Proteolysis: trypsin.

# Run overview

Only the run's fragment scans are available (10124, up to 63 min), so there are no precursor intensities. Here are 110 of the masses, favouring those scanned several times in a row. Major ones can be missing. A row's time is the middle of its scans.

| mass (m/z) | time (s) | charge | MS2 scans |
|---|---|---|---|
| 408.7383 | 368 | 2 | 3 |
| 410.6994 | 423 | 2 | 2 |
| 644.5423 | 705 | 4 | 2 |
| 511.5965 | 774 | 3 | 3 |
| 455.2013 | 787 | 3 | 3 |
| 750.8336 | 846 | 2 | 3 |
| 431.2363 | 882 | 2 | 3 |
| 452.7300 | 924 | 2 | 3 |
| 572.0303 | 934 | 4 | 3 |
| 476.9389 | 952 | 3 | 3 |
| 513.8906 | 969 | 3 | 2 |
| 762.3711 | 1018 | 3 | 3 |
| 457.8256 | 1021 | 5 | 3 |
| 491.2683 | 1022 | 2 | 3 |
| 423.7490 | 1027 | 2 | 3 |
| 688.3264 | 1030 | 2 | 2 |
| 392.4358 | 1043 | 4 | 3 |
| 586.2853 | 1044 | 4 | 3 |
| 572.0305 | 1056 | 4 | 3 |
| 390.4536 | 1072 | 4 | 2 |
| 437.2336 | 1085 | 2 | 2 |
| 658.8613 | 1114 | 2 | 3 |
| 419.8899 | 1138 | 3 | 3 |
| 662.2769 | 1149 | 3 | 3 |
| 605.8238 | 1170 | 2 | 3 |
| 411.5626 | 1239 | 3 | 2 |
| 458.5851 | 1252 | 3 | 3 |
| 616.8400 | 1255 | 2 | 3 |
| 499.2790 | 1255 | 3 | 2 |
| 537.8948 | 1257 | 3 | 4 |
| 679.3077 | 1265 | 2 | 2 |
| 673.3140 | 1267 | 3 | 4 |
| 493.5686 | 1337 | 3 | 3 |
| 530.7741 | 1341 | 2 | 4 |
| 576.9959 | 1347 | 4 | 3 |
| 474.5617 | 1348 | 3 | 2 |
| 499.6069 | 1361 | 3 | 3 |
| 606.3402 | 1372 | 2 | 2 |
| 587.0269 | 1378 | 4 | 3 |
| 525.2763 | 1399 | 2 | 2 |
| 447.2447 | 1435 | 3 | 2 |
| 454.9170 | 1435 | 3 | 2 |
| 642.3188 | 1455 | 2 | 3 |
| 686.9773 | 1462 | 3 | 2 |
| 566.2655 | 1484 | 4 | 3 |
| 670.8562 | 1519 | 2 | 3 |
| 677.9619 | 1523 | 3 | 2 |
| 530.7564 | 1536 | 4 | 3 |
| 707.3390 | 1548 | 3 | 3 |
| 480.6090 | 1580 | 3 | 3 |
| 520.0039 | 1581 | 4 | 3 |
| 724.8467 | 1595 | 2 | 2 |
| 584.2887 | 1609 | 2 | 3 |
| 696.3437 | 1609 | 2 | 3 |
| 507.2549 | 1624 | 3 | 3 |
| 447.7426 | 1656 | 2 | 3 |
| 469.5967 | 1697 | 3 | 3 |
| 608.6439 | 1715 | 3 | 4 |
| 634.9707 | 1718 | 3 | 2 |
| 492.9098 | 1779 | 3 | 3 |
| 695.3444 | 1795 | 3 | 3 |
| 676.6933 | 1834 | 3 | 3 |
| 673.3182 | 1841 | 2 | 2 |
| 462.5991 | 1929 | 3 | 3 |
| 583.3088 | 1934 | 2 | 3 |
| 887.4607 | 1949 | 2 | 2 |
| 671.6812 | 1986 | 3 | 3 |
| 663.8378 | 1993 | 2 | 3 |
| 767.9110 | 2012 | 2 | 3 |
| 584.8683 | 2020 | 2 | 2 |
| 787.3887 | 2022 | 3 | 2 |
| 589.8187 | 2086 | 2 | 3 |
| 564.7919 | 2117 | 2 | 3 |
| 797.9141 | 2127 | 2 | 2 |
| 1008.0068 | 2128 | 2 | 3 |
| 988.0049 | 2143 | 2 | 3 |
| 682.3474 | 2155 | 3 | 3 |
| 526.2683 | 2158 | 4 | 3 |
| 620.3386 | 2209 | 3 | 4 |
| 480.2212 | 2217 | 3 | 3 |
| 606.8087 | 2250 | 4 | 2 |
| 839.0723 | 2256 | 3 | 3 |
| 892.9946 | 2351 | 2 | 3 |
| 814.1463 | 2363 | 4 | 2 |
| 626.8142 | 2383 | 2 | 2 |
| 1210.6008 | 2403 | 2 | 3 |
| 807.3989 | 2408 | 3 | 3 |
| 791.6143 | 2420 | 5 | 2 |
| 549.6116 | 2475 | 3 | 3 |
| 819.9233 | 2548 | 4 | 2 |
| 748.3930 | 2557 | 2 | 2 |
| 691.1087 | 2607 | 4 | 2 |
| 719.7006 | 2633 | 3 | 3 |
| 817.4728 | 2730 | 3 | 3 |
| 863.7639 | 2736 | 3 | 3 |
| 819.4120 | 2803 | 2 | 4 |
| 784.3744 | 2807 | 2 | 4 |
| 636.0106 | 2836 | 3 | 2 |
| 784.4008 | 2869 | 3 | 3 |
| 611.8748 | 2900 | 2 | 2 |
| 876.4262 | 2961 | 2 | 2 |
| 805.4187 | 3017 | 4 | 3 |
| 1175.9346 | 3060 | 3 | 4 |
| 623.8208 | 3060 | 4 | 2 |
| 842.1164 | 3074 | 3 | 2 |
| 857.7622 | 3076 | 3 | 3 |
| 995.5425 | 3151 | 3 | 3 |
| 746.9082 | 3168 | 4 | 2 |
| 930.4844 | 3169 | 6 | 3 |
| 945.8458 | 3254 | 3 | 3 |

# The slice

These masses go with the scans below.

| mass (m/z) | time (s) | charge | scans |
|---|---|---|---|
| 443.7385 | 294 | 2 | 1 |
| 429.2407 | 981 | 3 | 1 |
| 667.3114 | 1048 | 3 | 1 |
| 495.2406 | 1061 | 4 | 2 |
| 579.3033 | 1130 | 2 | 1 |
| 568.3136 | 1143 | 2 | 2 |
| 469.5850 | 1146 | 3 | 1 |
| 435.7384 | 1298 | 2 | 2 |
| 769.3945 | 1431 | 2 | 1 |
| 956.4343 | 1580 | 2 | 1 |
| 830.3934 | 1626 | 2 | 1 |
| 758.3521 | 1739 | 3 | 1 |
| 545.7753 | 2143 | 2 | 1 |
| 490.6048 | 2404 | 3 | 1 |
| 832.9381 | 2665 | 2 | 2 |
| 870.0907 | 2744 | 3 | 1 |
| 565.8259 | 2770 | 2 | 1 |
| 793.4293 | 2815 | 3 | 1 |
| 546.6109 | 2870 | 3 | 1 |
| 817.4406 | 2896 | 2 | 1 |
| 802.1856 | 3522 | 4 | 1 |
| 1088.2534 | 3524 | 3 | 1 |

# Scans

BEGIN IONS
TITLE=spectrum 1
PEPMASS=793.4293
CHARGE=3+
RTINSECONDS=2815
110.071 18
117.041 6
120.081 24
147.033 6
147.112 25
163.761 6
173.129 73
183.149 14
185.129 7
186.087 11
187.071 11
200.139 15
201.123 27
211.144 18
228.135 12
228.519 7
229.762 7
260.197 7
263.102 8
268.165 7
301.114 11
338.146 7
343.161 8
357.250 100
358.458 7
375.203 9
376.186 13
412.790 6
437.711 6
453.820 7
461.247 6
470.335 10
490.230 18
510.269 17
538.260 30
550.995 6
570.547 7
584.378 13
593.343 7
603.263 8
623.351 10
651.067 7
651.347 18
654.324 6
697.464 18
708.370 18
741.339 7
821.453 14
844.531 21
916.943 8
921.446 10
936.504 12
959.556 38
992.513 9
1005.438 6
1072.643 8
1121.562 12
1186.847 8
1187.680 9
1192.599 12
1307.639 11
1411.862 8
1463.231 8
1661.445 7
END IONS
Leading candidate: SIEAHIGINGEANLDFLNIPLK (99%)
What each peak is:
| m/z | ion |
|---|---|
| 147.112 | y1 |
| 260.197 | y2 |
| 357.250 | y3 |
| 470.335 | y4 |
| 584.378 | y5 |
| 697.464 | y6 |
| 844.531 | y7 |
| 959.556 | y8 |
| 1072.643 | y9 |
| 201.123 | b2 |
| 538.260 | b5 |
| 651.347 | b6 |
| 708.370 | b7 |
| 821.453 | b8 |
| 992.513 | b10 |
| 1121.562 | b11 |
| 1192.599 | b12 |
| 173.129 | a2 |
| 510.269 | a5 |
| 623.351 | a6 |
| 183.149 | int(IP-28) |
| 186.087 | int(AN) |
| 187.071 | int(GE) |
| 200.139 | int(IN-28) |
| 211.144 | int(IP) |
| 228.135 | int(IN) |
| 263.102 | int(DF) |
| 301.114 | int(NGE) |
| 338.146 | int(EAH) |
| 343.161 | int(NLD) |
| 375.203 | int(FLN) |
| 376.186 | int(LDF) |
| 490.230 | int(NLDF) |
| 110.071 | H immonium |
| 120.081 | F immonium |

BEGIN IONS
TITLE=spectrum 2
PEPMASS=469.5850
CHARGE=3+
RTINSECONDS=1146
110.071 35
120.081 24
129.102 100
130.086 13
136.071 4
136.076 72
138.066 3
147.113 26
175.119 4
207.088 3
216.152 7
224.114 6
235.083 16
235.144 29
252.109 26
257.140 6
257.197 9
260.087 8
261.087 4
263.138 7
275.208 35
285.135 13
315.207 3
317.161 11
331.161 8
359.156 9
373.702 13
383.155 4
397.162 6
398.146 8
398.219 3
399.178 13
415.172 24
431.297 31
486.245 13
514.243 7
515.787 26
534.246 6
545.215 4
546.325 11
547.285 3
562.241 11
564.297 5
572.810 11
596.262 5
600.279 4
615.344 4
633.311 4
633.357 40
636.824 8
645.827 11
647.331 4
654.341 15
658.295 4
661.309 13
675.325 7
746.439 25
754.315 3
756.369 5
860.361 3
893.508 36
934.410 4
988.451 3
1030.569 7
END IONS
Leading candidate: VYNHFISDGVKK (99%)
What each peak is:
| m/z | ion |
|---|---|
| 147.113 | y1 |
| 275.208 | y2 |
| 431.297 | y4 |
| 216.152 | y4^2+ |
| 546.325 | y5 |
| 633.357 | y6 |
| 746.439 | y7 |
| 893.508 | y8 |
| 1030.569 | y9 |
| 515.787 | y9^2+ |
| 572.810 | y10^2+ |
| 654.341 | y11^2+ |
| 263.138 | b2 |
| 514.243 | b4 |
| 661.309 | b5 |
| 331.161 | b5^2+ |
| 129.102 | y1-18 |
| 130.086 | y1-17 |
| 257.197 | y2-18 |
| 615.344 | y6-18 |
| 564.297 | y10-17^2+ |
| 645.827 | y11-17^2+ |
| 235.144 | a2 |
| 486.245 | a4 |
| 633.311 | a5 |
| 224.114 | int(NH-28) |
| 252.109 | int(NH) |
| 257.140 | int(HF-28) |
| 260.087 | int(SDG) |
| 285.135 | int(HF) |
| 359.156 | int(SDGV) |
| 398.219 | int(HFI) |
| 399.178 | int(NHF) |
| 415.172 | int(YNH) |
| 562.241 | int(YNHF) |
| 110.071 | H immonium |
| 120.081 | F immonium |
| 136.076 | Y immonium |

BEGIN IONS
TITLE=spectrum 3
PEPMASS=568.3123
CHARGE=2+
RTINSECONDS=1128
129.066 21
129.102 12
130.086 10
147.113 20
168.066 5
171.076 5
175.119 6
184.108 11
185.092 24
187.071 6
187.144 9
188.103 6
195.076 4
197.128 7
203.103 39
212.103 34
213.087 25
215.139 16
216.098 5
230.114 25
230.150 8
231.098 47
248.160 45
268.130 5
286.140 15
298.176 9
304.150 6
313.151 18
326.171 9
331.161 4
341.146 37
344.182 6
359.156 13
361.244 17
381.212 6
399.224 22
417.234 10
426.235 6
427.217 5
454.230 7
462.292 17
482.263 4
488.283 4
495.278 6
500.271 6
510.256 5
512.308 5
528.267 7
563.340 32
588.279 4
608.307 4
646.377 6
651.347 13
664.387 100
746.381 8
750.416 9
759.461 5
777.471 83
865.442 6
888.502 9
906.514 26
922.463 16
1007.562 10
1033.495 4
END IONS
Leading candidate: GATEITTTITK (99%)
What each peak is:
| m/z | ion |
|---|---|
| 147.113 | y1 |
| 248.160 | y2 |
| 361.244 | y3 |
| 462.292 | y4 |
| 563.340 | y5 |
| 664.387 | y6 |
| 777.471 | y7 |
| 906.514 | y8 |
| 1007.562 | y9 |
| 129.066 | b2 |
| 230.114 | b3 |
| 359.156 | b4 |
| 129.102 | y1-18 |
| 130.086 | y1-17 |
| 230.150 | y2-18 |
| 646.377 | y6-18 |
| 759.461 | y7-18 |
| 888.502 | y8-18 |
| 495.278 | y9-18^2+ |
| 212.103 | b3-18 |
| 341.146 | b4-18 |
| 454.230 | b5-18 |
| 331.161 | a4 |
| 185.092 | int(TT-18) |
| 187.144 | int(IT-28) |
| 197.128 | int(IT-18) |
| 203.103 | int(TT) |
| 213.087 | int(TE-18) |
| 215.139 | int(IT) |
| 231.098 | int(TE) |
| 286.140 | int(TTT-18) |
| 304.150 | int(TTT) |
| 326.171 | int(TEI-18) |
| 344.182 | int(TEI) |
| 417.234 | int(ITTT) |

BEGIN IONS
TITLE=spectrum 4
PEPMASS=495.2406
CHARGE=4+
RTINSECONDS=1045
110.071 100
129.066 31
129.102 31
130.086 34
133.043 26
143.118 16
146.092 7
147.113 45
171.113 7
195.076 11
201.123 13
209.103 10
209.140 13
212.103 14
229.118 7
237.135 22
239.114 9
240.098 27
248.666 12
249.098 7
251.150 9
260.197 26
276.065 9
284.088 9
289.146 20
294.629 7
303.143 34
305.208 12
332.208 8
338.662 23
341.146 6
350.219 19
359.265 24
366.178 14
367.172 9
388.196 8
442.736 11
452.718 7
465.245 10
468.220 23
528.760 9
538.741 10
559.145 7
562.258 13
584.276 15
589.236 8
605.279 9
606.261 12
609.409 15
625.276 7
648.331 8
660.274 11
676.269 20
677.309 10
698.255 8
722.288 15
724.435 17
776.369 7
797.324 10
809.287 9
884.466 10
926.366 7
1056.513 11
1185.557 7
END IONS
Leading candidate: QQTQHAVEGDC[Carbamidomethyl]DIHVLK (99%)
What each peak is:
| m/z | ion |
|---|---|
| 147.113 | y1 |
| 260.197 | y2 |
| 359.265 | y3 |
| 248.666 | y4^2+ |
| 609.409 | y5 |
| 305.208 | y5^2+ |
| 724.435 | y6 |
| 884.466 | y7 |
| 442.736 | y7^2+ |
| 1056.513 | y9 |
| 528.760 | y9^2+ |
| 1185.557 | y10 |
| 129.102 | y1-18 |
| 130.086 | y1-17 |
| 584.276 | y10-18^2+ |
| 239.114 | b2-18 |
| 240.098 | b2-17 |
| 341.146 | b3-17 |
| 468.220 | b4-18 |
| 605.279 | b5-18 |
| 606.261 | b5-17 |
| 303.143 | b5-18^2+ |
| 338.662 | b6-18^2+ |
| 776.369 | b7-17 |
| 388.196 | b7-18^2+ |
| 452.718 | b8-18^2+ |
| 538.741 | b10-18^2+ |
| 676.269 | b12-18^2+ |
| 143.118 | int(AV-28) |
| 171.113 | int(AV) |
| 201.123 | int(VE-28) |
| 209.103 | int(HA) |
| 209.140 | int(HV-28) |
| 229.118 | int(VE) |
| 237.135 | int(HV) |
| 251.150 | int(IH) |
| 276.065 | int(DC[Carbamidomethyl]) |
| 350.219 | int(IHV) |
| 366.178 | int(DIH) |
| 367.172 | int(TQH) |
| 465.245 | int(DIHV) |
| 110.071 | H immonium |
| 133.043 | C(cam) immonium |

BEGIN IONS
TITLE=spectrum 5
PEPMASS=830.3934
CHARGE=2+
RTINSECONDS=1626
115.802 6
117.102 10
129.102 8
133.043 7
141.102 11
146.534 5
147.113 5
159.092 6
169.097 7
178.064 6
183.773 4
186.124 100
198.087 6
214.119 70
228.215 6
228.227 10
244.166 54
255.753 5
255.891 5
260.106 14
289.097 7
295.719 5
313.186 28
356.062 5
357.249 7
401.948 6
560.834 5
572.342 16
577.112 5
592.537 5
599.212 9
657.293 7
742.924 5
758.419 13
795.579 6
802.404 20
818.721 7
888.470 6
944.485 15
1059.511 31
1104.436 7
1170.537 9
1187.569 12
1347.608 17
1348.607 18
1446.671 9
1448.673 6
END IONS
Leading candidate: NVVC[Carbamidomethyl]QN[Deamidated]GEWSQLPK (99%)
What each peak is:
| m/z | ion |
|---|---|
| 147.113 | y1 |
| 244.166 | y2 |
| 357.249 | y3 |
| 572.342 | y5 |
| 758.419 | y6 |
| 944.485 | y8 |
| 1059.511 | y9 |
| 1187.569 | y10 |
| 1347.608 | y11 |
| 1446.671 | y12 |
| 214.119 | b2 |
| 313.186 | b3 |
| 129.102 | y1-18 |
| 1170.537 | y10-17 |
| 186.124 | a2 |
| 260.106 | int(VC[Carbamidomethyl]) |
| 289.097 | int(C[Carbamidomethyl]Q) |
| 133.043 | C(cam) immonium |
| 159.092 | W immonium |
| 1348.607 | y11 M+1 |

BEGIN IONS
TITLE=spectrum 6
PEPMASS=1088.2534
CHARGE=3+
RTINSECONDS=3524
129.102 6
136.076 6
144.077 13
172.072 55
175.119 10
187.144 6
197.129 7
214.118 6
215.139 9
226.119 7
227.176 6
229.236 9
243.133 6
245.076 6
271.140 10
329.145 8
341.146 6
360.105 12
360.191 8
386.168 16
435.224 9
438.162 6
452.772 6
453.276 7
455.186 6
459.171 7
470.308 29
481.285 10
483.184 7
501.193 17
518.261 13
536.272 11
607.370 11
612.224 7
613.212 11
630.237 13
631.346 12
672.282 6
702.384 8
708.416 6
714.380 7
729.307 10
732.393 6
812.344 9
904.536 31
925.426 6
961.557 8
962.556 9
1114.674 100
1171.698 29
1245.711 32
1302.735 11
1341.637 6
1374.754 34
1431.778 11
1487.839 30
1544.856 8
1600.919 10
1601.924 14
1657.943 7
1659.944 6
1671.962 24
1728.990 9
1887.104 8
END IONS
Leading candidate: [Carbamidomethyl]-GGVDDEVTLSAYITIALLEMPLPVTHPVVR (70%)
What each peak is:
| m/z | ion |
|---|---|
| 175.119 | y1 |
| 470.308 | y4 |
| 607.370 | y5 |
| 708.416 | y6 |
| 904.536 | y8 |
| 452.772 | y8^2+ |
| 1114.674 | y10 |
| 1245.711 | y11 |
| 1374.754 | y12 |
| 1487.839 | y13 |
| 1600.919 | y14 |
| 1671.962 | y15 |
| 172.072 | b2 |
| 271.140 | b3 |
| 386.168 | b4 |
| 501.193 | b5 |
| 630.237 | b6 |
| 729.307 | b7 |
| 483.184 | b5-18 |
| 612.224 | b6-18 |
| 812.344 | b8-18 |
| 925.426 | b9-18 |
| 144.077 | a2 |
| 187.144 | int(TL-28) |
| 197.129 | int(PV) |
| 215.139 | int(TL) |
| 227.176 | int(LL) |
| 243.133 | int(LE) |
| 245.076 | int(DE) |
| 360.105 | int(DDE) |
| 435.224 | int(LSAY) |
| 459.171 | int(VDDE) |
| 136.076 | Y immonium |
| 453.276 | y8^2+ M+1 |
| 1601.924 | y14 M+1 |

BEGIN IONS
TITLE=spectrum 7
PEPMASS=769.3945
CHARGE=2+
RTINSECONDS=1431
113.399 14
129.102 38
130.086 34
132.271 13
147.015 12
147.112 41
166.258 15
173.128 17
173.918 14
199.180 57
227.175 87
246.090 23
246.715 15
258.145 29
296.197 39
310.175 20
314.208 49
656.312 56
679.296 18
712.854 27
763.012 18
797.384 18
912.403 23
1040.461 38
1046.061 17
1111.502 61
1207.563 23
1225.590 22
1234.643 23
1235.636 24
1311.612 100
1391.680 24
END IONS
Leading candidate: ILSLAQDQVGGSAEK and a sodium ion in place of a proton (+21.982 Da), position not fixed by the fragments (90%)
What each peak is:
| m/z | ion |
|---|---|
| 147.112 | y1 |
| 797.384 | y8 |
| 912.403 | y9 |
| 1040.461 | y10 |
| 1111.502 | y11 |
| 1311.612 | y13 |
| 656.312 | y13^2+ |
| 712.854 | y14^2+ |
| 227.175 | b2 |
| 314.208 | b3 |
| 1391.680 | b14 |
| 129.102 | y1-18 |
| 130.086 | y1-17 |
| 1207.563 | y12-17 |
| 296.197 | b3-18 |
| 199.180 | a2 |

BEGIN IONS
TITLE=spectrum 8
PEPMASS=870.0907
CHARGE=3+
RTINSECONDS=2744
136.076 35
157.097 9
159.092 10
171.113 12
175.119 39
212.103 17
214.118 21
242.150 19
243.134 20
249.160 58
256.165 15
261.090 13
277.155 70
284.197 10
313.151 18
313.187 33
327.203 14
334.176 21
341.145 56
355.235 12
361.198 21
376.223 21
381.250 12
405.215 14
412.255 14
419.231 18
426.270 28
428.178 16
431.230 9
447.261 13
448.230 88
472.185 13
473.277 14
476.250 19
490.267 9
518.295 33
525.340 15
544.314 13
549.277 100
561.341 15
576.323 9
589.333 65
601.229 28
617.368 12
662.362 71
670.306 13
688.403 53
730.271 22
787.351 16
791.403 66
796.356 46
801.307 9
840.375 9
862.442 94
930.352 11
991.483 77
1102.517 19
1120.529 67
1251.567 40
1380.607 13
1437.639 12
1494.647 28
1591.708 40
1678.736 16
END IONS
Leading candidate: LYVAAAVIESPGGEMEEAELTSWR (99%)
What each peak is:
| m/z | ion |
|---|---|
| 175.119 | y1 |
| 361.198 | y2 |
| 448.230 | y3 |
| 549.277 | y4 |
| 662.362 | y5 |
| 791.403 | y6 |
| 862.442 | y7 |
| 991.483 | y8 |
| 1120.529 | y9 |
| 1251.567 | y10 |
| 1380.607 | y11 |
| 1437.639 | y12 |
| 1494.647 | y13 |
| 1591.708 | y14 |
| 796.356 | y14^2+ |
| 1678.736 | y15 |
| 277.155 | b2 |
| 376.223 | b3 |
| 447.261 | b4 |
| 518.295 | b5 |
| 589.333 | b6 |
| 688.403 | b7 |
| 1102.517 | y9-18 |
| 787.351 | y14-18^2+ |
| 249.160 | a2 |
| 561.341 | a6 |
| 171.113 | int(VA) |
| 212.103 | int(PGG) |
| 214.118 | int(AAA) |
| 242.150 | int(VAA) |
| 243.134 | int(IE) |
| 261.090 | int(EM) |
| 284.197 | int(AVI) |
| 313.187 | int(VAAA) |
| 334.176 | int(YVA) |
| 341.145 | int(PGGE) |
| 355.235 | int(AAVI) |
| 405.215 | int(YVAA) |
| 472.185 | int(PGGEM) |
| 601.229 | int(PGGEME) |
| 136.076 | Y immonium |
| 159.092 | W immonium |

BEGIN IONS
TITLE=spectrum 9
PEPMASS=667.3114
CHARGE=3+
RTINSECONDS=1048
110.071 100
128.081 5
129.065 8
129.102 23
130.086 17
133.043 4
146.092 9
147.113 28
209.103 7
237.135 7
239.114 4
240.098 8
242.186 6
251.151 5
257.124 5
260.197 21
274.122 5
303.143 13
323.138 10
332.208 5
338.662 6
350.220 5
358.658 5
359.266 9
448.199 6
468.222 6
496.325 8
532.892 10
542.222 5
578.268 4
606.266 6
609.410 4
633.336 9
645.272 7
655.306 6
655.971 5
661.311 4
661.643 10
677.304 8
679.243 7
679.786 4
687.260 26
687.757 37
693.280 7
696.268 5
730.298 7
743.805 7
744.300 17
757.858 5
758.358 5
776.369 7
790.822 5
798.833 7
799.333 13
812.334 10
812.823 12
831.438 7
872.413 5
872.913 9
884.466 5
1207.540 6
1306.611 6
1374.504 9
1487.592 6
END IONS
Relative to scan 4, the neutral mass is about 21.98 Da heavier. The peaks in common include scan 4's y1, y2, y3, y5 and y7. Moved by the same mass: scan 4's y10 to 1207.540.
Leading candidate: QQTQHAVEGDC[Carbamidomethyl]DIHVLK plus a sodium ion in place of a proton (+21.982 Da), site not determined (90%)
What each peak is:
| m/z | ion |
|---|---|
| 147.113 | y1 |
| 260.197 | y2 |
| 359.266 | y3 |
| 496.325 | y4 |
| 609.410 | y5 |
| 884.466 | y7 |
| 1207.540 | y10 |
| 1306.611 | y11 |
| 757.858 | y13^2+ |
| 872.413 | y15^2+ |
| 257.124 | b2 |
| 696.268 | b12^2+ |
| 129.102 | y1-18 |
| 130.086 | y1-17 |
| 242.186 | y2-18 |
| 239.114 | b2-18 |
| 240.098 | b2-17 |
| 468.222 | b4-18 |
| 606.266 | b5-17 |
| 303.143 | b5-18^2+ |
| 677.304 | b6-17 |
| 338.662 | b6-18^2+ |
| 776.369 | b7-17 |
| 1374.504 | b12-17 |
| 687.260 | b12-18^2+ |
| 687.757 | b12-17^2+ |
| 1487.592 | b13-17 |
| 743.805 | b13-18^2+ |
| 744.300 | b13-17^2+ |
| 812.334 | b14-18^2+ |
| 812.823 | b14-17^2+ |
| 661.311 | prec-18^3+ |
| 661.643 | prec-17^3+ |
| 209.103 | int(HA) |
| 237.135 | int(HV) |
| 251.151 | int(IH) |
| 350.220 | int(IHV) |
| 110.071 | H immonium |
| 133.043 | C(cam) immonium |
| 758.358 | y13^2+ M+1 |
| 872.913 | y15^2+ M+1 |

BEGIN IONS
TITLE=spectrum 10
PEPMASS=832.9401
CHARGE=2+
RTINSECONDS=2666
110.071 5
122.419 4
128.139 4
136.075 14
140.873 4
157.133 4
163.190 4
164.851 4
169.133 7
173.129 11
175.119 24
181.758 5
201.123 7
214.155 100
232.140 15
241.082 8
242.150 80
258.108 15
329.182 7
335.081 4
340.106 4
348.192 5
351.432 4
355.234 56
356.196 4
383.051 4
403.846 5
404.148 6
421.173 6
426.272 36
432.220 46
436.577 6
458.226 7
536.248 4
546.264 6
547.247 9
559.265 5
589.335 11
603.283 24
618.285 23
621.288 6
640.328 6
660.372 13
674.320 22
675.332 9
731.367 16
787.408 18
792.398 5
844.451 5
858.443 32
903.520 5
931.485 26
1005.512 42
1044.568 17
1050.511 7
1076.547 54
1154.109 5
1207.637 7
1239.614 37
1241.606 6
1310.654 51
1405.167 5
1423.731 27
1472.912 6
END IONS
Leading candidate: [Carbamidomethyl]-ALLAYAFALAGNQER (75%)
What each peak is:
| m/z | ion |
|---|---|
| 175.119 | y1 |
| 432.220 | y3 |
| 546.264 | y4 |
| 603.283 | y5 |
| 674.320 | y6 |
| 787.408 | y7 |
| 858.443 | y8 |
| 1005.512 | y9 |
| 1076.547 | y10 |
| 1239.614 | y11 |
| 1310.654 | y12 |
| 1423.731 | y13 |
| 242.150 | b2 |
| 355.234 | b3 |
| 426.272 | b4 |
| 589.335 | b5 |
| 660.372 | b6 |
| 214.155 | a2 |
| 258.108 | int(QE) |
| 348.192 | int(LAY) |
| 136.075 | Y immonium |

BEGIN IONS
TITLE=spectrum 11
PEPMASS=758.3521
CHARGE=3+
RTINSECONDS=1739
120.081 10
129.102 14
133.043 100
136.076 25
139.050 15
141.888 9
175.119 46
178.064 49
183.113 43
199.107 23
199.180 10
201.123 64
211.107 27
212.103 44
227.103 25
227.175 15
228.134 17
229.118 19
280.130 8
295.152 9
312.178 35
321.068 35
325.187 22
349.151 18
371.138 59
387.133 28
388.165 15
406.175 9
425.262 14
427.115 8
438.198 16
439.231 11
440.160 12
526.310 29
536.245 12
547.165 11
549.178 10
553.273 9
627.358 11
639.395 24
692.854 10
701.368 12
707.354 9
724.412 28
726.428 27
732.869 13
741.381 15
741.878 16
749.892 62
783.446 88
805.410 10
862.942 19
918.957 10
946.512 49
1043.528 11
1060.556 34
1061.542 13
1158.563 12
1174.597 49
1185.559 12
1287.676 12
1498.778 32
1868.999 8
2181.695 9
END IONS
Leading candidate: EVC[Carbamidomethyl]C[Carbamidomethyl]PEPNLNNYGSITLHR (99%)
What each peak is:
| m/z | ion |
|---|---|
| 175.119 | y1 |
| 312.178 | y2 |
| 425.262 | y3 |
| 526.310 | y4 |
| 639.395 | y5 |
| 726.428 | y6 |
| 783.446 | y7 |
| 946.512 | y8 |
| 1060.556 | y9 |
| 1174.597 | y10 |
| 1287.676 | y11 |
| 701.368 | y12^2+ |
| 1498.778 | y13 |
| 749.892 | y13^2+ |
| 862.942 | y15^2+ |
| 229.118 | b2 |
| 549.178 | b4 |
| 295.152 | y2-17 |
| 1043.528 | y9-17 |
| 692.854 | y12-17^2+ |
| 741.381 | y13-17^2+ |
| 805.410 | y14-18^2+ |
| 211.107 | b2-18 |
| 371.138 | b3-18 |
| 201.123 | a2 |
| 199.107 | int(PE-28) |
| 212.103 | int(PN) |
| 227.103 | int(PE) |
| 228.134 | int(NL) |
| 321.068 | int(C[Carbamidomethyl]C[Carbamidomethyl]) |
| 325.187 | int(PNL) |
| 387.133 | int(C[Carbamidomethyl]PE) |
| 438.198 | int(PEPN) |
| 439.231 | int(PNLN) |
| 547.165 | int(C[Carbamidomethyl]C[Carbamidomethyl]PE) |
| 553.273 | int(PNLNN) |
| 133.043 | C(cam) immonium |
| 136.076 | Y immonium |
| 741.878 | y13-17^2+ M+1 |

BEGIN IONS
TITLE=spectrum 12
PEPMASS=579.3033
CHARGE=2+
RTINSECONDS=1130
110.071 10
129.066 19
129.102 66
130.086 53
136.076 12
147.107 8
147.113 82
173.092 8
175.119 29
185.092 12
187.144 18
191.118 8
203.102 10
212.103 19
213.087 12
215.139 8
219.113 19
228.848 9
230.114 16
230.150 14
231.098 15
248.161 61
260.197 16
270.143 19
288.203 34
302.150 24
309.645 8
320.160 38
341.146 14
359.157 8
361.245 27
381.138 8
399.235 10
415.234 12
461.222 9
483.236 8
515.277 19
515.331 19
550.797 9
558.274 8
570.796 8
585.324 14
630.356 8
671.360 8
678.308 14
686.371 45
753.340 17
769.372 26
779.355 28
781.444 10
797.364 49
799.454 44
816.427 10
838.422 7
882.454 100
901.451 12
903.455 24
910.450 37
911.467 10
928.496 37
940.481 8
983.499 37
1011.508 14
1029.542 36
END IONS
Leading candidate: not identified

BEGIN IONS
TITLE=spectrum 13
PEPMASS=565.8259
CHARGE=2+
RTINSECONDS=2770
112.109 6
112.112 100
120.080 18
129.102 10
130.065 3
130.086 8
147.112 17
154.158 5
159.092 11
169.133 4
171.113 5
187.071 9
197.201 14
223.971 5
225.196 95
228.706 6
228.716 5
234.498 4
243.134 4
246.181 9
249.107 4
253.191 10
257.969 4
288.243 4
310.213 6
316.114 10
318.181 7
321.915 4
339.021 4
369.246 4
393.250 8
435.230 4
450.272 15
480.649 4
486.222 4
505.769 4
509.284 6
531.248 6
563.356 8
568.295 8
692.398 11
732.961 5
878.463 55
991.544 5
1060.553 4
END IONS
Leading candidate: [Delta:H(2)C(2)]-ILGEELGFVK (90%)
What each peak is:
| m/z | ion |
|---|---|
| 147.112 | y1 |
| 246.181 | y2 |
| 393.250 | y3 |
| 450.272 | y4 |
| 563.356 | y5 |
| 692.398 | y6 |
| 878.463 | y8 |
| 991.544 | y9 |
| 253.191 | b2 |
| 310.213 | b3 |
| 568.295 | b5 |
| 129.102 | y1-18 |
| 130.086 | y1-17 |
| 112.112 | a1 |
| 225.196 | a2 |
| 171.113 | int(LG) |
| 187.071 | int(GE) |
| 243.134 | int(EL) |
| 316.114 | int(GEE) |
| 318.181 | int(LGF) |
| 120.080 | F immonium |

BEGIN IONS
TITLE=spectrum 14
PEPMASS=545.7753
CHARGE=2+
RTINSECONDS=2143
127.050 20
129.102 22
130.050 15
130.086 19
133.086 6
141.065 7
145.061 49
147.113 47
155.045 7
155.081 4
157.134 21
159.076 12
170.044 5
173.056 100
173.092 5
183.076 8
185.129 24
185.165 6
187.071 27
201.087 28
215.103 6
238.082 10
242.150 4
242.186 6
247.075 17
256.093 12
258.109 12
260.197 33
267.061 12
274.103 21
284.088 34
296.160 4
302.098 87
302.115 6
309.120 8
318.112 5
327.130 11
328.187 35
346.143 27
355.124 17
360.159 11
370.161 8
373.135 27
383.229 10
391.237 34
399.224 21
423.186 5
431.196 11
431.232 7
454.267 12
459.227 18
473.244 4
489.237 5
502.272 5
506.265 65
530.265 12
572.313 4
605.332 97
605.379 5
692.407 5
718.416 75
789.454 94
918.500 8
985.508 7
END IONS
Leading candidate: DGEALVDMLK (99%)
What each peak is:
| m/z | ion |
|---|---|
| 147.113 | y1 |
| 260.197 | y2 |
| 391.237 | y3 |
| 506.265 | y4 |
| 605.332 | y5 |
| 718.416 | y6 |
| 789.454 | y7 |
| 918.500 | y8 |
| 173.056 | b2 |
| 302.098 | b3 |
| 373.135 | b4 |
| 129.102 | y1-18 |
| 130.086 | y1-17 |
| 242.186 | y2-18 |
| 489.237 | y4-17 |
| 155.045 | b2-18 |
| 284.088 | b3-18 |
| 355.124 | b4-18 |
| 145.061 | a2 |
| 274.103 | a3 |
| 157.134 | int(AL-28) |
| 159.076 | int(GE-28) |
| 173.092 | int(EA-28) |
| 183.076 | int(EA-18) |
| 185.129 | int(AL) |
| 187.071 | int(GE) |
| 201.087 | int(EA) |
| 215.103 | int(VD) |
| 247.075 | int(DM) |
| 258.109 | int(GEA) |
| 328.187 | int(LVD) |
| 346.143 | int(VDM) |
| 360.159 | int(DML) |
| 399.224 | int(ALVD) |
| 459.227 | int(LVDM) |

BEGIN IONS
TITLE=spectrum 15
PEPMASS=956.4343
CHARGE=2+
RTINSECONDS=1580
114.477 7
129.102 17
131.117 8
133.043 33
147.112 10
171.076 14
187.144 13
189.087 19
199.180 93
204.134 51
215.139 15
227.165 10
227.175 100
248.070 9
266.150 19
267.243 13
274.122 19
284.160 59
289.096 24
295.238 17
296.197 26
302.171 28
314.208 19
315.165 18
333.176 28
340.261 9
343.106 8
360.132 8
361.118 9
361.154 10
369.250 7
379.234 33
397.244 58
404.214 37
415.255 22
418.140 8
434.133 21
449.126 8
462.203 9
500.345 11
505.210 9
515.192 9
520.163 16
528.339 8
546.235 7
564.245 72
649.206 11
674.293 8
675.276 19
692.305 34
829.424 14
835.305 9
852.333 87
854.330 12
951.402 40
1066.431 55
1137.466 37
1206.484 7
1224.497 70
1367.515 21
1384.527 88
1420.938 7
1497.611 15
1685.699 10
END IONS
Leading candidate: LLSTLC[Carbamidomethyl]SADVC[Carbamidomethyl]QC[Carbamidomethyl]AEGK (99%)
What each peak is:
| m/z | ion |
|---|---|
| 147.112 | y1 |
| 204.134 | y2 |
| 333.176 | y3 |
| 404.214 | y4 |
| 564.245 | y5 |
| 692.305 | y6 |
| 852.333 | y7 |
| 951.402 | y8 |
| 1066.431 | y9 |
| 1137.466 | y10 |
| 1224.497 | y11 |
| 1384.527 | y12 |
| 1497.611 | y13 |
| 1685.699 | y15 |
| 227.175 | b2 |
| 314.208 | b3 |
| 415.255 | b4 |
| 528.339 | b5 |
| 129.102 | y1-18 |
| 315.165 | y3-18 |
| 546.235 | y5-18 |
| 674.293 | y6-18 |
| 675.276 | y6-17 |
| 835.305 | y7-17 |
| 1206.484 | y11-18 |
| 1367.515 | y12-17 |
| 296.197 | b3-18 |
| 397.244 | b4-18 |
| 199.180 | a2 |
| 500.345 | a5 |
| 171.076 | int(ST-18) |
| 187.144 | int(TL-28) |
| 189.087 | int(ST) |
| 215.139 | int(TL) |
| 248.070 | int(C[Carbamidomethyl]S) |
| 274.122 | int(LC[Carbamidomethyl]) |
| 284.160 | int(LST-18) |
| 289.096 | int(C[Carbamidomethyl]Q) |
| 302.171 | int(LST) |
| 343.106 | int(C[Carbamidomethyl]AE-18) |
| 360.132 | int(QC[Carbamidomethyl]A) |
| 361.118 | int(C[Carbamidomethyl]AE) |
| 361.154 | int(LC[Carbamidomethyl]S) |
| 418.140 | int(C[Carbamidomethyl]AEG) |
| 434.133 | int(C[Carbamidomethyl]SAD) |
| 449.126 | int(C[Carbamidomethyl]QC[Carbamidomethyl]) |
| 462.203 | int(STLC[Carbamidomethyl]) |
| 520.163 | int(C[Carbamidomethyl]QC[Carbamidomethyl]A) |
| 133.043 | C(cam) immonium |

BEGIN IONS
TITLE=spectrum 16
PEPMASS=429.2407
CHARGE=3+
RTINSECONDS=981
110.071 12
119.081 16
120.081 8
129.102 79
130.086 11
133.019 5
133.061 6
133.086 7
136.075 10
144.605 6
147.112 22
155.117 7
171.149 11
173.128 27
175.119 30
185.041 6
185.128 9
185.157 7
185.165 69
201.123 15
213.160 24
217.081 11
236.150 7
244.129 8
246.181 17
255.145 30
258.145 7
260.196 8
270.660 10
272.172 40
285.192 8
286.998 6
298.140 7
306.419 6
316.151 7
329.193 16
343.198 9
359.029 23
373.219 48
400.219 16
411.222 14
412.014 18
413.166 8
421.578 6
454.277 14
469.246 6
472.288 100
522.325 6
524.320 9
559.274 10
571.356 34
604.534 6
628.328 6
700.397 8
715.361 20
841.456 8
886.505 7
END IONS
Leading candidate: [Carbamidomethyl]-VKDVSEVVTPR (60%); VK[Carbamidomethyl]DVSEVVTPR (10%)
The peaks do not settle the modification site.
What each peak is, assuming the first:
| m/z | ion |
|---|---|
| 175.119 | y1 |
| 272.172 | y2 |
| 373.219 | y3 |
| 472.288 | y4 |
| 571.356 | y5 |
| 700.397 | y6 |
| 886.505 | y8 |
| 285.192 | b2 |
| 400.219 | b3 |
| 715.361 | b6 |
| 255.145 | y2-17 |
| 454.277 | y4-18 |
| 129.102 | a1 |
| 173.128 | int(VT-28) |
| 201.123 | int(VT) |
| 217.081 | int(SE) |
| 244.129 | int(KD) |
| 298.140 | int(VSE-18) |
| 316.151 | int(VSE) |
| 343.198 | int(KDV) |

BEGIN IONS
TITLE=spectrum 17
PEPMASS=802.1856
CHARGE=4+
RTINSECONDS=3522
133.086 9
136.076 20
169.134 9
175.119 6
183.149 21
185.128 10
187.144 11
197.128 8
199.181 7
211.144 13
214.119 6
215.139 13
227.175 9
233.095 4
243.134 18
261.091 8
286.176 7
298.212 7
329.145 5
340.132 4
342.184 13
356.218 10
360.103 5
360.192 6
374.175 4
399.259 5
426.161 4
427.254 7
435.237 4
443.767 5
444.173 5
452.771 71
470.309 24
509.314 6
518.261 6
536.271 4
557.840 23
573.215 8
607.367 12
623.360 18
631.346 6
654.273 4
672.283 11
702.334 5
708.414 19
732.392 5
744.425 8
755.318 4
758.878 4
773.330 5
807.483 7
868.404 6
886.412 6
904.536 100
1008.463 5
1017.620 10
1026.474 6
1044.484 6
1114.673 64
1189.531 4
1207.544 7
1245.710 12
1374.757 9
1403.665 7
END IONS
Leading candidate: GGVDDEVTLSAYITIALLEMPLPVTHPVVR (99%)
What each peak is:
| m/z | ion |
|---|---|
| 175.119 | y1 |
| 470.309 | y4 |
| 607.367 | y5 |
| 708.414 | y6 |
| 807.483 | y7 |
| 904.536 | y8 |
| 452.771 | y8^2+ |
| 1017.620 | y9 |
| 509.314 | y9^2+ |
| 1114.673 | y10 |
| 557.840 | y10^2+ |
| 1245.710 | y11 |
| 623.360 | y11^2+ |
| 1374.757 | y12 |
| 744.425 | y13^2+ |
| 214.119 | b3 |
| 329.145 | b4 |
| 444.173 | b5 |
| 573.215 | b6 |
| 672.283 | b7 |
| 773.330 | b8 |
| 886.412 | b9 |
| 1044.484 | b11 |
| 1207.544 | b12 |
| 443.767 | y8-18^2+ |
| 426.161 | b5-18 |
| 654.273 | b7-18 |
| 755.318 | b8-18 |
| 868.404 | b9-18 |
| 1026.474 | b11-18 |
| 1189.531 | b12-18 |
| 1403.665 | b14-18 |
| 169.134 | int(PV-28) |
| 183.149 | int(PL-28) |
| 185.128 | int(IA) |
| 187.144 | int(TL-28) |
| 197.128 | int(PV) |
| 199.181 | int(LL-28) |
| 211.144 | int(PL) |
| 215.139 | int(TL) |
| 227.175 | int(LL) |
| 233.095 | int(EM-28) |
| 243.134 | int(LE) |
| 261.091 | int(EM) |
| 286.176 | int(TIA) |
| 298.212 | int(IAL) |
| 342.184 | int(MPL) |
| 356.218 | int(LLE) |
| 360.103 | int(DDE) |
| 374.175 | int(LEM) |
| 399.259 | int(ITIA) |
| 427.254 | int(ALLE) |
| 435.237 | int(PVTH) |
| 136.076 | Y immonium |

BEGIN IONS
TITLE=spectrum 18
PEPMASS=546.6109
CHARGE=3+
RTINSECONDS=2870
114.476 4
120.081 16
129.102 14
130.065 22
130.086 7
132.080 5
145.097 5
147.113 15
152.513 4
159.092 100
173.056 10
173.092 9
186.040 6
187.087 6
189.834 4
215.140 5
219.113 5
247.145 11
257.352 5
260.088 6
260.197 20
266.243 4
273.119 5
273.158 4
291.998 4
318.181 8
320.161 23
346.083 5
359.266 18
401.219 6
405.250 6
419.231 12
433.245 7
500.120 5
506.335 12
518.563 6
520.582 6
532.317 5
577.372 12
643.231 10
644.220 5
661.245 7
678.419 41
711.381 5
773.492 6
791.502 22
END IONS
Leading candidate: GN[Deamidated]SEGNTWLTAFVLK (95%)
What each peak is:
| m/z | ion |
|---|---|
| 147.113 | y1 |
| 260.197 | y2 |
| 359.266 | y3 |
| 506.335 | y4 |
| 577.372 | y5 |
| 678.419 | y6 |
| 791.502 | y7 |
| 173.056 | b2 |
| 260.088 | b3 |
| 661.245 | b7 |
| 129.102 | y1-18 |
| 130.086 | y1-17 |
| 773.492 | y7-18 |
| 643.231 | b7-18 |
| 644.220 | b7-17 |
| 145.097 | int(TA-28) |
| 173.092 | int(TA) |
| 215.140 | int(LT) |
| 219.113 | int(AF) |
| 247.145 | int(FV) |
| 273.119 | int(GNT) |
| 318.181 | int(AFV) |
| 320.161 | int(TAF) |
| 401.219 | int(TWL) |
| 419.231 | int(TAFV) |
| 433.245 | int(LTAF) |
| 120.081 | F immonium |
| 159.092 | W immonium |

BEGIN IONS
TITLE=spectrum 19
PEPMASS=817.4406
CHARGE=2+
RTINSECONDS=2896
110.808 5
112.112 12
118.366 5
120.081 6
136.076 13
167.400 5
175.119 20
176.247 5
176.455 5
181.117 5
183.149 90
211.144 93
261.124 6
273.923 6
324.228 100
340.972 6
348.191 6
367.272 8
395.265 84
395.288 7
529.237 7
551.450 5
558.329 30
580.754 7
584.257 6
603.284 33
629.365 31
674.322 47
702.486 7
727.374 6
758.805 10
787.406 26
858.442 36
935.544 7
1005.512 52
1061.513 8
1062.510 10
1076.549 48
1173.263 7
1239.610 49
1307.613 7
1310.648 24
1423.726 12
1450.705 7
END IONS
Leading candidate: [Delta:H(2)C(2)]-ALLAYAFALAGNQER (90%)
What each peak is:
| m/z | ion |
|---|---|
| 175.119 | y1 |
| 603.284 | y5 |
| 674.322 | y6 |
| 787.406 | y7 |
| 858.442 | y8 |
| 1005.512 | y9 |
| 1076.549 | y10 |
| 1239.610 | y11 |
| 1310.648 | y12 |
| 1423.726 | y13 |
| 211.144 | b2 |
| 324.228 | b3 |
| 395.265 | b4 |
| 558.329 | b5 |
| 629.365 | b6 |
| 529.237 | y4-17 |
| 183.149 | a2 |
| 367.272 | a4 |
| 348.191 | int(LAY) |
| 120.081 | F immonium |
| 136.076 | Y immonium |

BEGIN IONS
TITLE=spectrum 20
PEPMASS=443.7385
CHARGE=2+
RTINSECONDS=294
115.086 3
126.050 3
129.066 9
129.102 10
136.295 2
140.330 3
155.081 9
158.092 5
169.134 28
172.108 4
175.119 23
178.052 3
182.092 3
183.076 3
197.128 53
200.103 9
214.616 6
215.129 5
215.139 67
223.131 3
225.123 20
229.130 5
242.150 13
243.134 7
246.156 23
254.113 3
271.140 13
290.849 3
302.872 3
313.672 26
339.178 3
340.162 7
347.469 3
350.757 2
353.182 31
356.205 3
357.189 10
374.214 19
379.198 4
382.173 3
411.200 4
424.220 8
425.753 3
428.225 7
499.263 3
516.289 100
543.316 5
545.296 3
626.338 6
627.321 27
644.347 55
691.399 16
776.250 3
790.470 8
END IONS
Leading candidate: ELQAAQAR (98%)
What each peak is:
| m/z | ion |
|---|---|
| 175.119 | y1 |
| 246.156 | y2 |
| 374.214 | y3 |
| 223.131 | y4^2+ |
| 516.289 | y5 |
| 644.347 | y6 |
| 243.134 | b2 |
| 158.092 | y1-17 |
| 229.130 | y2-17 |
| 356.205 | y3-18 |
| 357.189 | y3-17 |
| 428.225 | y4-17 |
| 214.616 | y4-17^2+ |
| 499.263 | y5-17 |
| 627.321 | y6-17 |
| 225.123 | b2-18 |
| 353.182 | b3-18 |
| 424.220 | b4-18 |
| 215.139 | a2 |
| 172.108 | int(QA-28) |
| 200.103 | int(QA) |
| 242.150 | int(LQ) |
| 271.140 | int(QAA) |

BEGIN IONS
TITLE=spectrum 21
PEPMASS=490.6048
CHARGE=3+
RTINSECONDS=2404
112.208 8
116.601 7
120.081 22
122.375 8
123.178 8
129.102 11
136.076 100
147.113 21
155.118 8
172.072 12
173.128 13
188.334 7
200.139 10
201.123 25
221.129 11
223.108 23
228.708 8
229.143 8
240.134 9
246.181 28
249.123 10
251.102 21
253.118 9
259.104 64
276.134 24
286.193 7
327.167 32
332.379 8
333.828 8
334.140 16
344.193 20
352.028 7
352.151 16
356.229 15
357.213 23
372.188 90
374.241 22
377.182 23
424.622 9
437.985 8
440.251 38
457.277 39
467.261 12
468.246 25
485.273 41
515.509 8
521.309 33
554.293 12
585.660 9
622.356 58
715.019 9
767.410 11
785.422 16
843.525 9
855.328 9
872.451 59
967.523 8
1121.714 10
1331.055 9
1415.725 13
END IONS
Leading candidate: LSGNILSYTFQVK (99%)
What each peak is:
| m/z | ion |
|---|---|
| 147.113 | y1 |
| 246.181 | y2 |
| 374.241 | y3 |
| 521.309 | y4 |
| 622.356 | y5 |
| 785.422 | y6 |
| 872.451 | y7 |
| 201.123 | b2 |
| 372.188 | b4 |
| 485.273 | b5 |
| 129.102 | y1-18 |
| 356.229 | y3-18 |
| 357.213 | y3-17 |
| 767.410 | y6-18 |
| 967.523 | y8-18 |
| 240.134 | b3-18 |
| 467.261 | b5-18 |
| 468.246 | b5-17 |
| 173.128 | a2 |
| 344.193 | a4 |
| 457.277 | a5 |
| 172.072 | int(GN) |
| 221.129 | int(TF-28) |
| 223.108 | int(SY-28) |
| 249.123 | int(TF) |
| 251.102 | int(SY) |
| 259.104 | int(SGN) |
| 276.134 | int(FQ) |
| 334.140 | int(SYT-18) |
| 352.151 | int(SYT) |
| 377.182 | int(TFQ) |
| 120.081 | F immonium |
| 136.076 | Y immonium |

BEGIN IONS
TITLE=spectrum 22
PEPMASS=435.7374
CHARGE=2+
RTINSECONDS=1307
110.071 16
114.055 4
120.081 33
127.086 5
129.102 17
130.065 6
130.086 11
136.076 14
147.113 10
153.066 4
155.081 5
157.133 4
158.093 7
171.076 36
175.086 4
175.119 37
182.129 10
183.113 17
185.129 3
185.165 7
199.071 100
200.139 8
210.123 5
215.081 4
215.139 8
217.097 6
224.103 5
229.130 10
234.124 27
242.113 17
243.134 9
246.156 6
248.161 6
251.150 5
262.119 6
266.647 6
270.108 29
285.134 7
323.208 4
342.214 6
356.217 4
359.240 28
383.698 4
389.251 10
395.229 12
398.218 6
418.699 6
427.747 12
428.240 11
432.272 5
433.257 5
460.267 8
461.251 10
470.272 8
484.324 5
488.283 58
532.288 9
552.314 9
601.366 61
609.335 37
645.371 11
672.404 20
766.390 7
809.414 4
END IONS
Leading candidate: [Delta:H(2)C(2)]-DGALELAR (85%)
What each peak is:
| m/z | ion |
|---|---|
| 175.119 | y1 |
| 246.156 | y2 |
| 359.240 | y3 |
| 488.283 | y4 |
| 601.366 | y5 |
| 672.404 | y6 |
| 199.071 | b2 |
| 270.108 | b3 |
| 158.093 | y1-17 |
| 229.130 | y2-17 |
| 342.214 | y3-17 |
| 470.272 | y4-18 |
| 114.055 | a1 |
| 171.076 | a2 |
| 242.113 | a3 |
| 157.133 | int(AL-28) |
| 185.129 | int(AL) |
| 215.139 | int(LE-28) |
| 243.134 | int(LE) |
| 356.217 | int(LEL) |

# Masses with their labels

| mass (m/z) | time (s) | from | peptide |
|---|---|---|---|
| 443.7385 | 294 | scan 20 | ELQAAQAR |
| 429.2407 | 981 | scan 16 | [Carbamidomethyl]-VKDVSEVVTPR (uncertain) |
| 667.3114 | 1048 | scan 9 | QQTQHAVEGDC[Carbamidomethyl]DIHVLK with a sodium ion in place of a proton (+21.982 Da) (unlocalised) |
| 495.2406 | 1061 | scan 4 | QQTQHAVEGDC[Carbamidomethyl]DIHVLK |
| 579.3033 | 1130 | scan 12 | unlabelled |
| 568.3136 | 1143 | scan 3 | GATEITTTITK |
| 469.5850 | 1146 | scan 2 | VYNHFISDGVKK |
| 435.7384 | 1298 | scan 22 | [Delta:H(2)C(2)]-DGALELAR |
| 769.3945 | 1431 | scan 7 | ILSLAQDQVGGSAEK and a sodium ion in place of a proton (+21.982 Da), position not fixed by the fragments |
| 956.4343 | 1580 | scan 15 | LLSTLC[Carbamidomethyl]SADVC[Carbamidomethyl]QC[Carbamidomethyl]AEGK |
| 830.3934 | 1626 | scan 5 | NVVC[Carbamidomethyl]QN[Deamidated]GEWSQLPK |
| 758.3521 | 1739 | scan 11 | EVC[Carbamidomethyl]C[Carbamidomethyl]PEPNLNNYGSITLHR |
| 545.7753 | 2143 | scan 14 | DGEALVDMLK |
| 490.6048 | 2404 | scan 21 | LSGNILSYTFQVK |
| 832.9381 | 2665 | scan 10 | [Carbamidomethyl]-ALLAYAFALAGNQER (uncertain) |
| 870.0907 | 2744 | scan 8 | LYVAAAVIESPGGEMEEAELTSWR |
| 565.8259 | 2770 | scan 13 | [Delta:H(2)C(2)]-ILGEELGFVK |
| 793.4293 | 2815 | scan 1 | SIEAHIGINGEANLDFLNIPLK |
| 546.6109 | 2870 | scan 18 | GN[Deamidated]SEGNTWLTAFVLK |
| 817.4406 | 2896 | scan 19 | [Delta:H(2)C(2)]-ALLAYAFALAGNQER |
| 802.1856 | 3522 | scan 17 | GGVDDEVTLSAYITIALLEMPLPVTHPVVR |
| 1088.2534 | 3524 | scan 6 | [Carbamidomethyl]-GGVDDEVTLSAYITIALLEMPLPVTHPVVR (uncertain) |